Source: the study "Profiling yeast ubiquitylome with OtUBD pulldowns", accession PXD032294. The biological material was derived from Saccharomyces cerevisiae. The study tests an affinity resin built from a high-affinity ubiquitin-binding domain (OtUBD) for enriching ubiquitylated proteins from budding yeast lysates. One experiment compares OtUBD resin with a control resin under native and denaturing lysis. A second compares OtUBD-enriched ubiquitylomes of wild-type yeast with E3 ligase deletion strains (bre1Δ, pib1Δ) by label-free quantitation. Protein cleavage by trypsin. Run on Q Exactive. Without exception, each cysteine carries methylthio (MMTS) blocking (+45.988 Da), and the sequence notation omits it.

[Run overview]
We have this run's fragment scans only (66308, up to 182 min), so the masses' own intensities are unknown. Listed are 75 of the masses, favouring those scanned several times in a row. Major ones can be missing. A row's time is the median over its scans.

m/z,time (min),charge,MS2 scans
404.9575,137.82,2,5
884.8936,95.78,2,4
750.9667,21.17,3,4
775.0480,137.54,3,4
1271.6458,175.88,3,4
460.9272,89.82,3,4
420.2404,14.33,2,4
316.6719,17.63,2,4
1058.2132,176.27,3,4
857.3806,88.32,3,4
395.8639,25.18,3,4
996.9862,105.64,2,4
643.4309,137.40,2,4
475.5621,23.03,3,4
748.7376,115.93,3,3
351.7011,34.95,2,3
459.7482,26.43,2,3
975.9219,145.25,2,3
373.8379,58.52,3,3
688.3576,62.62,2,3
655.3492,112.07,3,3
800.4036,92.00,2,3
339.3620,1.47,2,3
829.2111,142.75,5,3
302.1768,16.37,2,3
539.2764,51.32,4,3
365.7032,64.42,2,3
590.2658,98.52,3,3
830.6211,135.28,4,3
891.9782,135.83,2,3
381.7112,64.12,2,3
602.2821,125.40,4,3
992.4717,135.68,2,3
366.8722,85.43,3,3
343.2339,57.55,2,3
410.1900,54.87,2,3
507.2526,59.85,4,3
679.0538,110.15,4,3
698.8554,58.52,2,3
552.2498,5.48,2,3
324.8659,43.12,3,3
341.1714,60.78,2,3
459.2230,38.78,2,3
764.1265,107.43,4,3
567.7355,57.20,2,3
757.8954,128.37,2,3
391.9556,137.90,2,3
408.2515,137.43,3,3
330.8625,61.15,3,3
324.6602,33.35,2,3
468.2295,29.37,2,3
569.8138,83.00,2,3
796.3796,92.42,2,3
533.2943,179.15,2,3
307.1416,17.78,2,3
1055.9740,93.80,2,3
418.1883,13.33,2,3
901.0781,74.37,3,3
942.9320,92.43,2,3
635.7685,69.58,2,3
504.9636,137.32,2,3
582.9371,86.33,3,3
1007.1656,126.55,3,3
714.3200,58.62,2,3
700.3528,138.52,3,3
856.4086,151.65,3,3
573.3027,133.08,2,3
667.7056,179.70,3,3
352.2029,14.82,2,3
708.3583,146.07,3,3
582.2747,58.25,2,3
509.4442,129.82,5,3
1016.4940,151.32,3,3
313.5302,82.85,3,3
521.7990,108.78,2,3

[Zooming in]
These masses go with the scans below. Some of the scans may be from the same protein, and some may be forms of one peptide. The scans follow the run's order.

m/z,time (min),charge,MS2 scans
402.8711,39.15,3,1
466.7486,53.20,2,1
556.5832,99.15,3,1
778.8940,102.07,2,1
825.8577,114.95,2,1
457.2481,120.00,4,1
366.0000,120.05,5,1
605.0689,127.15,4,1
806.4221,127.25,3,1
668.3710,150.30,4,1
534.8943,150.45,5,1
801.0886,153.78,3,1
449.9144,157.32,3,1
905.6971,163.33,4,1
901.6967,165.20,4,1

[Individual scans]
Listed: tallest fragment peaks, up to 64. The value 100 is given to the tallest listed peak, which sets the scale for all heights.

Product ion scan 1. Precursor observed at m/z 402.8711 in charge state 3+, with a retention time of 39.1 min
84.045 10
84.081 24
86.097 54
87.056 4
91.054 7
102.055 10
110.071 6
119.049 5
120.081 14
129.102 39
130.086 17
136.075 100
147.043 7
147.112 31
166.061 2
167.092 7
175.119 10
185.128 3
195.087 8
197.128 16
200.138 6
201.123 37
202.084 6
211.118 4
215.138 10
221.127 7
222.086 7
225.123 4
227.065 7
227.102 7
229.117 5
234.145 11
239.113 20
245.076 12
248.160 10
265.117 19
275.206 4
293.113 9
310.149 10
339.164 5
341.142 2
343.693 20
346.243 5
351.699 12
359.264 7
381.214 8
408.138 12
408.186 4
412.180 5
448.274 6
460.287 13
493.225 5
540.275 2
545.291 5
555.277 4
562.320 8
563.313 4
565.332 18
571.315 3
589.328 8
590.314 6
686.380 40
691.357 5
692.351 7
Peak labels: 147.112: y_1 +K, 275.206: y_2 +K, 346.243: y_3 +A, 460.287: y_4 +N, 589.328: y_5 +E, 686.380: y_6 +P, 343.693: y_6++, 293.113: b_2 +YE, 408.138: b_3 +D, 129.102: y_1-H2O, 130.086: y_1-NH3, 571.315: y_5-H2O, 265.117: a_2, 200.138: internal AK, 201.123: internal DL-CO, 227.065: internal ED-H2O, 227.102: internal PE, 229.117: internal DL, 245.076: internal ED, 341.142: internal PEN, 412.180: internal PENA, 540.275: internal PENAK, 84.045: imm. E-H2O, 84.081: imm. K-NH3, 86.097: imm. L/I, 87.056: imm. N, 102.055: imm. E, 136.075: imm. Y
Peptide: YEDLPENAKK (firm, 99%)
Protein: Adenylosuccinate synthetase (ADE12, P80210)

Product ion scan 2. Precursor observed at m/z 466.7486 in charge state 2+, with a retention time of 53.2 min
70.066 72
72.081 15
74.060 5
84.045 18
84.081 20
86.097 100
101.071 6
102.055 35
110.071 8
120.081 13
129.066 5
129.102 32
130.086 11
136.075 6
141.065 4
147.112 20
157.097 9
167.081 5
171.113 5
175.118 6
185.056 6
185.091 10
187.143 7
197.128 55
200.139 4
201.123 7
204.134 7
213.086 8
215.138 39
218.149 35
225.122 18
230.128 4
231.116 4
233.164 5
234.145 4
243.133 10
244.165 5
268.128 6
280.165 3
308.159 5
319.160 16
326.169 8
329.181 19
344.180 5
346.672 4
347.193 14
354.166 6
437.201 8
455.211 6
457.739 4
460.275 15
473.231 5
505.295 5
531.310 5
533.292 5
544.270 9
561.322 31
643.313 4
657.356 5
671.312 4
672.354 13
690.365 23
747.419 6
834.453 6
Peak labels: 147.112: y_1 +K, 218.149: y_2 +A, 347.193: y_3 +E, 460.275: y_4 +L, 561.322: y_5 +T, 690.365: y_6 +E, 243.133: b_2 +EL, 129.102: y_1-H2O, 130.086: y_1-NH3, 200.139: y_2-H2O, 201.123: y_2-NH3, 329.181: y_3-H2O, 672.354: y_6-H2O, 225.122: b_2-H2O, 354.166: b_3-H2O, 455.211: b_4-H2O, 102.055: a_1, 215.138: a_2, 344.180: a_3, 457.739: p-H2O++, 74.060: imm. T, 84.045: imm. E-H2O, 84.081: imm. K-NH3, 86.097: imm. L/I
Peptide: ELETLEAK (firm, 99%)
Protein: Adenylosuccinate synthetase (ADE12, P80210)

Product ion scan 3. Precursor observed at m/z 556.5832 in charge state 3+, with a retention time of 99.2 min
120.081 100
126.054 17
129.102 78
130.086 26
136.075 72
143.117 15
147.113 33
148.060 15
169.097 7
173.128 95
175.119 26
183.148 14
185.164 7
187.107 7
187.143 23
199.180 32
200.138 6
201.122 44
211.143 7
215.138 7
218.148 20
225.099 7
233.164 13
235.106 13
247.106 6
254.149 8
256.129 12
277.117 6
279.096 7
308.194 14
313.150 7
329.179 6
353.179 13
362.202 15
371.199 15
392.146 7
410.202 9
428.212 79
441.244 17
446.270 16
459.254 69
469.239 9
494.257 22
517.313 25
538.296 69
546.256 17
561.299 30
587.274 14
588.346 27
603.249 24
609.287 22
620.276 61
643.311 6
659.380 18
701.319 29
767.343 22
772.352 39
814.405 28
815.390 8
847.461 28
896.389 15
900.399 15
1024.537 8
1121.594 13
Peak labels: 147.113: y_1 +K, 218.148: y_2 +A, 494.257: y_4 +FE, 609.287: y_5 +D, 772.352: y_6 +Y, 620.276: b_5, 767.343: b_6 +F, 896.389: b_7 +E, 129.102: y_1-H2O, 130.086: y_1-NH3, 200.138: y_2-H2O, 201.122: y_2-NH3, 329.179: y_3-H2O, 603.249: b_5-NH3, 392.146: internal DFE, 120.081: imm. F, 136.075: imm. Y
Peptide: QRYGDFEYDFEAK (firm, 99%)
Protein: Adenylosuccinate synthetase (ADE12, P80210)

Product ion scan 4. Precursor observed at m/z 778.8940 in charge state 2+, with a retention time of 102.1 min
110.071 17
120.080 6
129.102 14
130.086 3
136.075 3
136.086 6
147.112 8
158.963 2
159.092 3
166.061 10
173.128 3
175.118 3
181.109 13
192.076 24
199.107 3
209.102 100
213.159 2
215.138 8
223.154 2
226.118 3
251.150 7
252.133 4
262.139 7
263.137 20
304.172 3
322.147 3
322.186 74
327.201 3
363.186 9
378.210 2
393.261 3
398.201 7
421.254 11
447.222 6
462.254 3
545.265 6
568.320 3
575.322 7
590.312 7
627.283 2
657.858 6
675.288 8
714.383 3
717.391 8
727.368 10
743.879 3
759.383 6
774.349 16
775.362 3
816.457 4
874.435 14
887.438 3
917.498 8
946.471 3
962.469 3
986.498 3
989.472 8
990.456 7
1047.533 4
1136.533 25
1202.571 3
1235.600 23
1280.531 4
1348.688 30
Peak labels: 147.112: y_1 +K, 262.139: y_2 +D, 363.186: y_3 +T, 462.254: y_4 +V, 590.312: y_5 +Q, 727.368: y_6 +H, 874.435: y_7 +F, 989.472: y_8 +D, 1136.533: y_9 +F, 1235.600: y_10 +V, 1348.688: y_11 +L, 209.102: b_2 +AH, 322.186: b_3 +L, 421.254: b_4 +V, 568.320: b_5 +F, 129.102: y_1-H2O, 130.086: y_1-NH3, 304.172: b_3-H2O, 181.109: a_2, 393.261: a_4, 213.159: internal LV, 223.154: internal HL-CO, 251.150: internal HL, 110.071: imm. H, 120.080: imm. F
Peptide: AHLVFDFHQVTDK (firm, 99%)
Protein: Adenylosuccinate synthetase (ADE12, P80210)

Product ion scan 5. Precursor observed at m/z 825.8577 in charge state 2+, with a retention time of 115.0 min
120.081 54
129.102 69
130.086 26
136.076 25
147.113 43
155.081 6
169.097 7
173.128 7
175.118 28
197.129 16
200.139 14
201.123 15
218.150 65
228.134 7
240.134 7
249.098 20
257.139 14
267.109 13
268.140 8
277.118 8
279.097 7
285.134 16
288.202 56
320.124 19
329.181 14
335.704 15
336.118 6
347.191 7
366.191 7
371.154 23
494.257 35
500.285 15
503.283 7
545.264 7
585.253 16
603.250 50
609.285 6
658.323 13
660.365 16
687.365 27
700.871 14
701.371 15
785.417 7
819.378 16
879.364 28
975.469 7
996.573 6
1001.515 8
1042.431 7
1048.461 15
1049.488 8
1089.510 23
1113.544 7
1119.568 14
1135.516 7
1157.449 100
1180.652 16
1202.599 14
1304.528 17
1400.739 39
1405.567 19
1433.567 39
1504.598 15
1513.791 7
Relative to scan 3, this peptide measures about 17.03 Da lighter. Recurring here: scan 3's y_1, y_2, y_4 and y_5. Shifted by that mass: scan 3's b_5 to 603.250, b_7 to 879.364.
Peak labels: 147.113: y_1 +K, 218.150: y_2 +A, 347.191: y_3 +E, 494.257: y_4 +F, 609.285: y_5 +D, 1048.461: y_8 +FEY, 268.140: b_2 +(-17.03)-QR, 603.250: b_5 +YGD, 879.364: b_7 +FE, 1042.431: b_8 +Y, 1157.449: b_9 +D, 1304.528: b_10 +F, 1433.567: b_11 +E, 1504.598: b_12 +A, 129.102: y_1-H2O, 130.086: y_1-NH3, 200.139: y_2-H2O, 201.123: y_2-NH3, 329.181: y_3-H2O, 1405.567: a_11, 277.118: internal FE, 279.097: internal YD, 320.124: internal GDF, 336.118: internal YGD, 120.081: imm. F, 136.076: imm. Y
Peptide: (-17.03)-QRYGDFEYDFEAK (firm, 99%)
Protein: Adenylosuccinate synthetase (ADE12, P80210)

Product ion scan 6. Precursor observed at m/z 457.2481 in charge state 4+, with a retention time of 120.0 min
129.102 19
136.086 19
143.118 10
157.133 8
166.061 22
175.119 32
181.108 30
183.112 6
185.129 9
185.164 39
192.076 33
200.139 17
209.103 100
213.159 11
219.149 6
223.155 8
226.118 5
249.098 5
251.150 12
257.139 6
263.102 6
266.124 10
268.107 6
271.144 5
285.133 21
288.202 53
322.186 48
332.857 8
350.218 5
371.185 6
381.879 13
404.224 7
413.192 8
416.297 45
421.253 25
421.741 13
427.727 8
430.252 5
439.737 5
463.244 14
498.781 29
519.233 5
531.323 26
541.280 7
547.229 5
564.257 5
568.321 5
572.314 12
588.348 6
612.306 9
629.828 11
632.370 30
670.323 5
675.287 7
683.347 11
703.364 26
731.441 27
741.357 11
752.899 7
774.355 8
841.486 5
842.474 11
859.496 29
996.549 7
Against scan 4, the neutral mass is about 269.19 Da heavier. Shared peaks include that scan's b_2, b_3, b_4 and b_5. Moved by the same mass: that scan's y_1 to 416.297 (y_3 here), y_2 to 531.323 (y_4 here), y_3 to 632.370 (y_5 here), y_4 to 731.441 (y_6 here), y_5 to 859.496 (y_7 here).
Peak labels: 175.119: y_1 +R, 288.202: y_2 +L, 416.297: y_3 +K, 531.323: y_4 +D, 632.370: y_5 +T, 731.441: y_6 +V, 859.496: y_7 +Q, 430.252: y_7++, 996.549: y_8 +H, 498.781: y_8++, 332.857: y_8+++, 572.314: y_9++ +F, 381.879: y_9+++, 629.828: y_10++ +D, 703.364: y_11++ +F, 752.899: y_12++ +V, 209.103: b_2 +AH, 322.186: b_3 +L, 421.253: b_4 +V, 568.321: b_5 +F, 683.347: b_6 +D, 200.139: y_3-NH3++, 841.486: y_7-H2O, 842.474: y_7-NH3, 421.741: y_7-NH3++, 181.108: a_2, 185.164: internal LV-CO, 213.159: internal LV, 223.155: internal HL-CO, 251.150: internal HL, 257.139: internal FH-CO, 263.102: internal FD, 266.124: internal HQ, 285.133: internal FH, 350.218: internal HLV, 413.192: internal FHQ, 547.229: internal FDFH
Peptide: AHLVFDFHQVTDKLR (firm, 99%)
Protein: Adenylosuccinate synthetase (ADE12, P80210)

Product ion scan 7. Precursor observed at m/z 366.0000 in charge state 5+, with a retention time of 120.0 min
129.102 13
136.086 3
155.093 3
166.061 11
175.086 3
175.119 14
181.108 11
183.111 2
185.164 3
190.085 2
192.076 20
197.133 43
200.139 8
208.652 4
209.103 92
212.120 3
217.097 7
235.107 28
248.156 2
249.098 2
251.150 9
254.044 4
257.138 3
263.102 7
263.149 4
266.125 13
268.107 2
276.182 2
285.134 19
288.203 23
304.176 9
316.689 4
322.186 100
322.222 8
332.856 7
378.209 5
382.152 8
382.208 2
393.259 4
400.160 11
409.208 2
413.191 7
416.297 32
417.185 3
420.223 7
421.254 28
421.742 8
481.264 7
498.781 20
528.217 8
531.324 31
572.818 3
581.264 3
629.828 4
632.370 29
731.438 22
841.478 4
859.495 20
Same neutral mass as scan 6, at another charge and at about the same time. Recurring here: scan 6's y_3, y_4, y_5, y_6, y_7, y_8++, y_8+++ and y_10++.
Peak labels: 175.119: y_1 +R, 288.203: y_2 +L, 416.297: y_3 +K, 208.652: y_3++, 531.324: y_4 +D, 632.370: y_5 +T, 316.689: y_5++, 731.438: y_6 +V, 859.495: y_7 +Q, 498.781: y_8++ +H, 332.856: y_8+++, 629.828: y_10++ +DF, 420.223: y_10+++, 209.103: b_2 +AH, 322.186: b_3 +L, 421.254: b_4 +V, 200.139: y_3-NH3++, 421.742: y_7-NH3++, 304.176: b_3-H2O, 181.108: a_2, 393.259: a_4, 235.107: internal FD-CO, 251.150: internal HL, 257.138: internal FH-CO, 263.102: internal FD, 266.125: internal HQ, 285.134: internal FH, 400.160: internal DFH, 413.191: internal FHQ, 528.217: internal DFHQ
Peptide: AHLVFDFHQVTDKLR (firm, 99%)
Protein: Adenylosuccinate synthetase (ADE12, P80210)

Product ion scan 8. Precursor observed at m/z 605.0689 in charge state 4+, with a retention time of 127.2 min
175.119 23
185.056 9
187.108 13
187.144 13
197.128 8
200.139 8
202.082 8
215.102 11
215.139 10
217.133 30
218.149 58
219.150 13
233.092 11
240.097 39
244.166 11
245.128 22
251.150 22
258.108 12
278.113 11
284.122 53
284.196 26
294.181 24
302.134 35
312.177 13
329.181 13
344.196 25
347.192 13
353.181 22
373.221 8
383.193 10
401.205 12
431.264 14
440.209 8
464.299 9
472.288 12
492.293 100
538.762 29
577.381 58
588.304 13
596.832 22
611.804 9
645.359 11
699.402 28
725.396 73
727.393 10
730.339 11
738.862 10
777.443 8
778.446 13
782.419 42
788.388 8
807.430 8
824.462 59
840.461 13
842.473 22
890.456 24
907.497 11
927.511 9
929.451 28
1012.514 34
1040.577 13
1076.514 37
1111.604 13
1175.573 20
Peak labels: 218.149: y_2 +AK, 347.192: y_3 +E, 645.359: y_6 +NAI, 782.419: y_7 +H, 929.451: y_8 +M(+15.99), 1076.514: y_9 +F, 538.762: y_9++, 1175.573: y_10 +V, 588.304: y_10++, 738.862: y_13++ +DSV, 788.388: y_14++ +V, 258.108: b_2 +EQ, 842.473: b_7, 200.139: y_2-H2O, 329.181: y_3-H2O, 383.193: y_7-NH3++, 1012.514: y_9-CH4SO, 730.339: y_13-NH3++, 240.097: b_2-H2O, 353.181: b_3-H2O, 725.396: b_6-H2O, 824.462: b_7-H2O, 284.122: internal VDS-H2O, 302.134: internal VDS, 344.196: internal PFV, 373.221: internal KPF, 401.205: internal VVDS
Peptide: EQLKPFVVDSVVFM(+15.99)HNAIEAK (firm, 99%)
Protein: Adenylosuccinate synthetase (ADE12, P80210)

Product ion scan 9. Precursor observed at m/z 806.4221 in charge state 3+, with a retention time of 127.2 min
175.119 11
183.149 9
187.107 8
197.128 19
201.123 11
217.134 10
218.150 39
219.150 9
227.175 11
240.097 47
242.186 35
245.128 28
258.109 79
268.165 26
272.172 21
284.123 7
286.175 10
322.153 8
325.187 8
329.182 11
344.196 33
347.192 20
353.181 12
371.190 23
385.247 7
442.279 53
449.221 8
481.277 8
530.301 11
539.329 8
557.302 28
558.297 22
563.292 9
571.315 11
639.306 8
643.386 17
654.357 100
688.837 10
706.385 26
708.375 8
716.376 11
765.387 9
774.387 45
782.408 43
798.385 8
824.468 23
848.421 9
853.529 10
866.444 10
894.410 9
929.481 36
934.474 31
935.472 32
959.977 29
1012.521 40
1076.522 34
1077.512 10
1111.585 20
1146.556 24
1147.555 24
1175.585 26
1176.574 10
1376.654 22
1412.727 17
Same neutral mass as scan 8, at another charge and at about the same time. Shared peaks include scan 8's b_2, y_2, y_3, y_7, y_9 and y_10.
Peak labels: 218.150: y_2 +AK, 347.192: y_3 +E, 782.408: y_7, 1076.522: y_9 +FM(+15.99), 1175.585: y_10 +V, 959.977: y_17++, 258.109: b_2 +EQ, 371.190: b_3 +L, 201.123: y_2-NH3, 329.182: y_3-H2O, 765.387: y_7-NH3, 1012.521: y_9-CH4SO, 1111.585: y_10-CH4SO, 240.097: b_2-H2O, 353.181: b_3-H2O, 481.277: b_4-H2O, 824.468: b_7-H2O, 563.292: b_10-H2O++, 935.472: b_16-NH3++, 268.165: internal SVV-H2O, 286.175: internal SVV, 344.196: internal PFV
Peptide: EQLKPFVVDSVVFM(+15.99)HNAIEAK (good, 90%)
Protein: Adenylosuccinate synthetase (ADE12, P80210)

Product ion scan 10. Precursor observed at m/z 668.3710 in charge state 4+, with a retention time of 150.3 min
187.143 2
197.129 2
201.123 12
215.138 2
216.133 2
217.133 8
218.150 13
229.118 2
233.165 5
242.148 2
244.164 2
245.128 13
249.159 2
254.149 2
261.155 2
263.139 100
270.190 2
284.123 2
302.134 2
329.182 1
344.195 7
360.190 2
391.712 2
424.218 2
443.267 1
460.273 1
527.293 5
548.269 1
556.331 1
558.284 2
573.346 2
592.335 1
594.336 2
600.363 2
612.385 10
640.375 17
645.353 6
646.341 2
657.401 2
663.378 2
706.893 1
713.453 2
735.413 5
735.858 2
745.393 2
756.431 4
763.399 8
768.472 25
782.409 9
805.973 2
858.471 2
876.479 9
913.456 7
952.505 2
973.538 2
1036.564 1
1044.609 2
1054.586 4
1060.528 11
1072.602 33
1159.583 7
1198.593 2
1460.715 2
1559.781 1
Relative to scan 8, the neutral mass is about 253.21 Da heavier. Shared peaks include that scan's y_2, y_6 and y_7.
Peak labels: 218.150: y_2 +AK, 460.273: y_4 +IE, 645.353: y_6 +NA, 782.409: y_7 +H, 391.712: y_7++, 913.456: y_8 +M, 1060.528: y_9 +F, 1159.583: y_10 +V, 1460.715: y_13 +DSV, 1559.781: y_14 +V, 1072.602: y_19++, 270.190: b_2 +LR, 527.293: b_4 +EQ, 640.375: b_5 +L, 768.472: b_6 +K, 556.331: b_9++ +PFV, 663.378: b_11++ +VD, 706.893: b_12++ +S, 756.431: b_13++ +V, 805.973: b_14++ +V, 201.123: y_2-NH3, 329.182: y_3-H2O, 612.385: a_5, 217.133: internal PF-CO, 242.148: internal QL, 245.128: internal PF, 284.123: internal VDS-H2O, 302.134: internal VDS, 344.195: internal PFV, 443.267: internal PFVV
Peptide: LREQLKPFVVDSVVFMHNAIEAK (good, 90%)
Protein: Adenylosuccinate synthetase (ADE12, P80210)

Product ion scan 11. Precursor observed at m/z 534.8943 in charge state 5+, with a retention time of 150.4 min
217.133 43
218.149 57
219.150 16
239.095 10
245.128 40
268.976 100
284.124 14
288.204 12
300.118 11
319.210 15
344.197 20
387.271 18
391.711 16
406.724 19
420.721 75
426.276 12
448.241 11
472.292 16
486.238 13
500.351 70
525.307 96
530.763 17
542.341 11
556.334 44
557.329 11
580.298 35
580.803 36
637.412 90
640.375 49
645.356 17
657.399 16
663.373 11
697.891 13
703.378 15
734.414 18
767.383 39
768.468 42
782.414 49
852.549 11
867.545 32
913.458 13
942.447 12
The same neutral mass as scan 10, in a different charge state and at about the same time. Shared peaks include scan 10's b_6, b_9++, b_11++, y_2, y_6, y_7, y_7++ and y_8.
Peak labels: 218.149: y_2 +AK, 645.356: y_6, 782.414: y_7 +H, 391.711: y_7++, 913.458: y_8 +M, 530.763: y_9++ +F, 580.298: y_10++ +V, 640.375: b_5, 768.468: b_6 +K, 556.334: b_9++ +PFV, 663.373: b_11++ +VD, 697.891: b_12-H2O++, 344.197: internal PFV, 472.292: internal KPFV, 580.803: y_10++ isotope
Peptide: LREQLKPFVVDSVVFMHNAIEAK (good, 90%)
Protein: Adenylosuccinate synthetase (ADE12, P80210)

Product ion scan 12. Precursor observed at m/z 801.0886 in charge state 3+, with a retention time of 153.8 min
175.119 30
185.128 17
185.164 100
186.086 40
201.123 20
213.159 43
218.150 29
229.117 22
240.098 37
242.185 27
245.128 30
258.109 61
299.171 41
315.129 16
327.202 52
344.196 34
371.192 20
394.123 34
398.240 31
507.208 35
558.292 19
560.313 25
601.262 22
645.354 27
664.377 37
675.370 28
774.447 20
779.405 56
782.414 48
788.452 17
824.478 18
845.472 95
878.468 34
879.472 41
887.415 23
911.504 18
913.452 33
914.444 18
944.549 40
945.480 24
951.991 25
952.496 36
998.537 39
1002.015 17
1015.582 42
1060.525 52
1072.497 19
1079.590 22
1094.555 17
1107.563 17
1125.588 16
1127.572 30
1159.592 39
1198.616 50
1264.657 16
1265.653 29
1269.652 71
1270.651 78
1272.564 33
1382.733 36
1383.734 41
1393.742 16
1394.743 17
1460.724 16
Compared with scan 9, the neutral mass is about 16.00 Da lighter. Shared peaks include that scan's b_2, b_3, y_2 and y_7. Shifted by that mass, divided by the ion's charge: that scan's y_9 to 1060.525, y_10 to 1159.592, y_17++ to 951.991.
Peak labels: 218.150: y_2 +AK, 645.354: y_6, 782.414: y_7 +H, 913.452: y_8 +M, 1060.525: y_9 +F, 1159.592: y_10 +V, 1460.724: y_13 +DSV, 951.991: y_17++, 258.109: b_2 +EQ, 371.192: b_3 +L, 201.123: y_2-NH3, 240.098: b_2-H2O, 1125.588: b_10-H2O, 299.171: internal NAI, 344.196: internal PFV, 558.292: internal PFVVD, 952.496: y_17++ isotope
Peptide: EQLKPFVVDSVVFMHNAIEAK (firm, 99%)
Protein: Adenylosuccinate synthetase (ADE12, P80210)

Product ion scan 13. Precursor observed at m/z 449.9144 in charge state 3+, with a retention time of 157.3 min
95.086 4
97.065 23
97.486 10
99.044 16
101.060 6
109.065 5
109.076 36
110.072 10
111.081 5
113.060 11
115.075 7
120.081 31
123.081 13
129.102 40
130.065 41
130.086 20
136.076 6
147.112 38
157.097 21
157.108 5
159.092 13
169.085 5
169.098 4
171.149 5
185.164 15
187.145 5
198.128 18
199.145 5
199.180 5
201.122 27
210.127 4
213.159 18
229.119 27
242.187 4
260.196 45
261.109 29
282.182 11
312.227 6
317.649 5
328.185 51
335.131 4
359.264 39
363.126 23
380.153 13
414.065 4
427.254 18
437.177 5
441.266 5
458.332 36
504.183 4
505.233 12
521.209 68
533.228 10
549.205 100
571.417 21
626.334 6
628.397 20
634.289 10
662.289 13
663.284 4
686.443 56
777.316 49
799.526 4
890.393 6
Peak labels: 147.112: y_1 +K, 260.196: y_2 +L, 359.264: y_3 +V, 458.332: y_4 +V, 571.417: y_5 +L, 686.443: y_6 +D, 799.526: y_7 +L, 363.126: b_3 +RCG, 549.205: b_4 +W, 662.289: b_5 +L, 777.316: b_6 +D, 890.393: b_7 +L, 129.102: y_1-H2O, 130.086: y_1-NH3, 242.187: y_2-H2O, 380.153: b_6-H2O++, 335.131: a_3, 521.209: a_4, 634.289: a_5, 171.149: internal VV-CO, 185.164: internal LV-CO, 199.145: internal VV, 201.122: internal LD-CO, 213.159: internal LV, 229.119: internal LD, 312.227: internal LVV, 328.185: internal DLV, 427.254: internal DLVV, 159.092: imm. W
Peptide: RCGWLDLVVLK (firm, 99%)
Protein: Adenylosuccinate synthetase (ADE12, P80210)

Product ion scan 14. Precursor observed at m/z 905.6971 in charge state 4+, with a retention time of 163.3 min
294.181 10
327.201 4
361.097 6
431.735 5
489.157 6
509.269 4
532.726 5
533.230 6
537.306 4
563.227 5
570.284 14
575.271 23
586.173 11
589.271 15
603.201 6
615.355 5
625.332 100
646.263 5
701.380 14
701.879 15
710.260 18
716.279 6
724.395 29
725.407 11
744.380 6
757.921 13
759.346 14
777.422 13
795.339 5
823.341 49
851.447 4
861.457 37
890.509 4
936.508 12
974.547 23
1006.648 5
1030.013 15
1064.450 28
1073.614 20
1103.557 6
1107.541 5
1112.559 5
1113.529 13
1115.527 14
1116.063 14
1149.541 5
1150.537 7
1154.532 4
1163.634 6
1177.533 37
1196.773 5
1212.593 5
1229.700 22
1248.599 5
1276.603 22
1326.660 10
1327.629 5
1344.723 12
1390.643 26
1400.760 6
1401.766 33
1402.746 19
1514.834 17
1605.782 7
Peak labels: 294.181: y_2 +FK, 625.332: y_5 +PSF, 724.395: y_6 +V, 861.457: y_7 +H, 974.547: y_8 +I, 1073.614: y_9 +V, 537.306: y_9++, 1229.700: y_11 +GV, 615.355: y_11++, 1344.723: y_12 +N(+0.98), 1401.766: y_13 +G, 701.380: y_13++, 1514.834: y_14 +L, 757.921: y_14++, 563.227: b_4, 710.260: b_5 +M(+15.99), 823.341: b_6 +L, 1064.450: b_9 +PSG, 532.726: b_9++, 1177.533: b_10 +L, 589.271: b_10++, 1276.603: b_11 +V, 1390.643: b_12 +N, 646.263: b_5-CH4SO, 759.346: b_6-CH4SO, 1113.529: b_10-CH4SO, 1149.541: a_10, 1248.599: a_11, 327.201: internal LVN, 361.097: internal PNC, 489.157: internal PNCQ, 603.201: internal PNCQN, 716.279: internal PNCQNL, 533.230: b_9++ isotope, 701.879: y_13++ isotope, 1150.537: a_10 isotope
Peptide: YDFHM(+15.99)LPSGLVNPNCQNLLGN(+0.98)GVVIHVPSFFK (firm, 98%)
Protein: Adenylosuccinate synthetase (ADE12, P80210)

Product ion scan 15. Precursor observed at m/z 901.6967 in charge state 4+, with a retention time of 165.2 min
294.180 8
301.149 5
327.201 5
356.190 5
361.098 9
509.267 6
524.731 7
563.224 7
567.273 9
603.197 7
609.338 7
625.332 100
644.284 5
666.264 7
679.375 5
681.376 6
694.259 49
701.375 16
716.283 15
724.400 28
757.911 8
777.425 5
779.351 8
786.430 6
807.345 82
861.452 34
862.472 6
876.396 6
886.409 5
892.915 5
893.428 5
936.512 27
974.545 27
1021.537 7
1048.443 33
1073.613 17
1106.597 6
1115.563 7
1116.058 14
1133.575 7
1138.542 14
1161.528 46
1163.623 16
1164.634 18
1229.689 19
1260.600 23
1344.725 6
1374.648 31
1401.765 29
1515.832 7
Compared with scan 14, this peptide measures about 16.00 Da lighter. The peaks in common include that scan's y_7, y_8, y_9, y_11, y_12, y_13, y_13++ and y_14++. Moved by the same mass, divided by the ion's charge: scan 14's b_5 to 694.259, b_6 to 807.345, b_9 to 1048.443, b_9++ to 524.731, b_10 to 1161.528.
Peak labels: 294.180: y_2 +FK, 625.332: y_5 +PSF, 724.400: y_6 +V, 861.452: y_7 +H, 974.545: y_8 +I, 1073.613: y_9 +V, 1229.689: y_11 +GV, 1344.725: y_12 +N(+0.98), 1401.765: y_13 +G, 701.375: y_13++, 757.911: y_14++ +L, 1115.563: y_20++, 563.224: b_4, 694.259: b_5 +M, 807.345: b_6 +L, 1048.443: b_9 +PSG, 524.731: b_9++, 1161.528: b_10 +L, 1260.600: b_11 +V, 1374.648: b_12 +N, 862.472: y_16-H2O++, 666.264: a_5, 779.351: a_6, 327.201: internal LVN, 356.190: internal QNL, 361.098: internal PNC, 603.197: internal PNCQN, 716.283: internal PNCQNL, 1116.058: y_20++ isotope
Peptide: YDFHMLPSGLVNPNCQNLLGN(+0.98)GVVIHVPSFFK (firm, 98%)
Protein: Adenylosuccinate synthetase (ADE12, P80210)

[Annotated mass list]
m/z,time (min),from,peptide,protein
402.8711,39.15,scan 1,YEDLPENAKK,ADE12
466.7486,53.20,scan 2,ELETLEAK,ADE12
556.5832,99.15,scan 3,QRYGDFEYDFEAK,ADE12
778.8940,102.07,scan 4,AHLVFDFHQVTDK,ADE12
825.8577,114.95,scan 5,(-17.03)-QRYGDFEYDFEAK,ADE12
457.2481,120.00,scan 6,AHLVFDFHQVTDKLR,ADE12
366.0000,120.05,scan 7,AHLVFDFHQVTDKLR,ADE12
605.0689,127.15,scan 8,EQLKPFVVDSVVFM(+15.99)HNAIEAK,ADE12
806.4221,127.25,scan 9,EQLKPFVVDSVVFM(+15.99)HNAIEAK,ADE12
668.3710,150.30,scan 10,LREQLKPFVVDSVVFMHNAIEAK,ADE12
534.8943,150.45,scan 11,LREQLKPFVVDSVVFMHNAIEAK,ADE12
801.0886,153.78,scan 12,EQLKPFVVDSVVFMHNAIEAK,ADE12
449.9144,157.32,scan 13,RCGWLDLVVLK,ADE12
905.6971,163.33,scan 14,YDFHM(+15.99)LPSGLVNPNCQNLLGN(+0.98)GVVIHVPSFFK,ADE12
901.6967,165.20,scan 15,YDFHMLPSGLVNPNCQNLLGN(+0.98)GVVIHVPSFFK,ADE12

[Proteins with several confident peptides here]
- Scans 1, 2, 3, 4, 5, 6, 7, 8, 9, 10, 11, 12, 13, 14 and 15: 9 peptides of Adenylosuccinate synthetase (ADE12, P80210). These scans cover residues 49-88, 103-117, 180-192, 199-221, 312-322 and 393-402 of its 433 residues.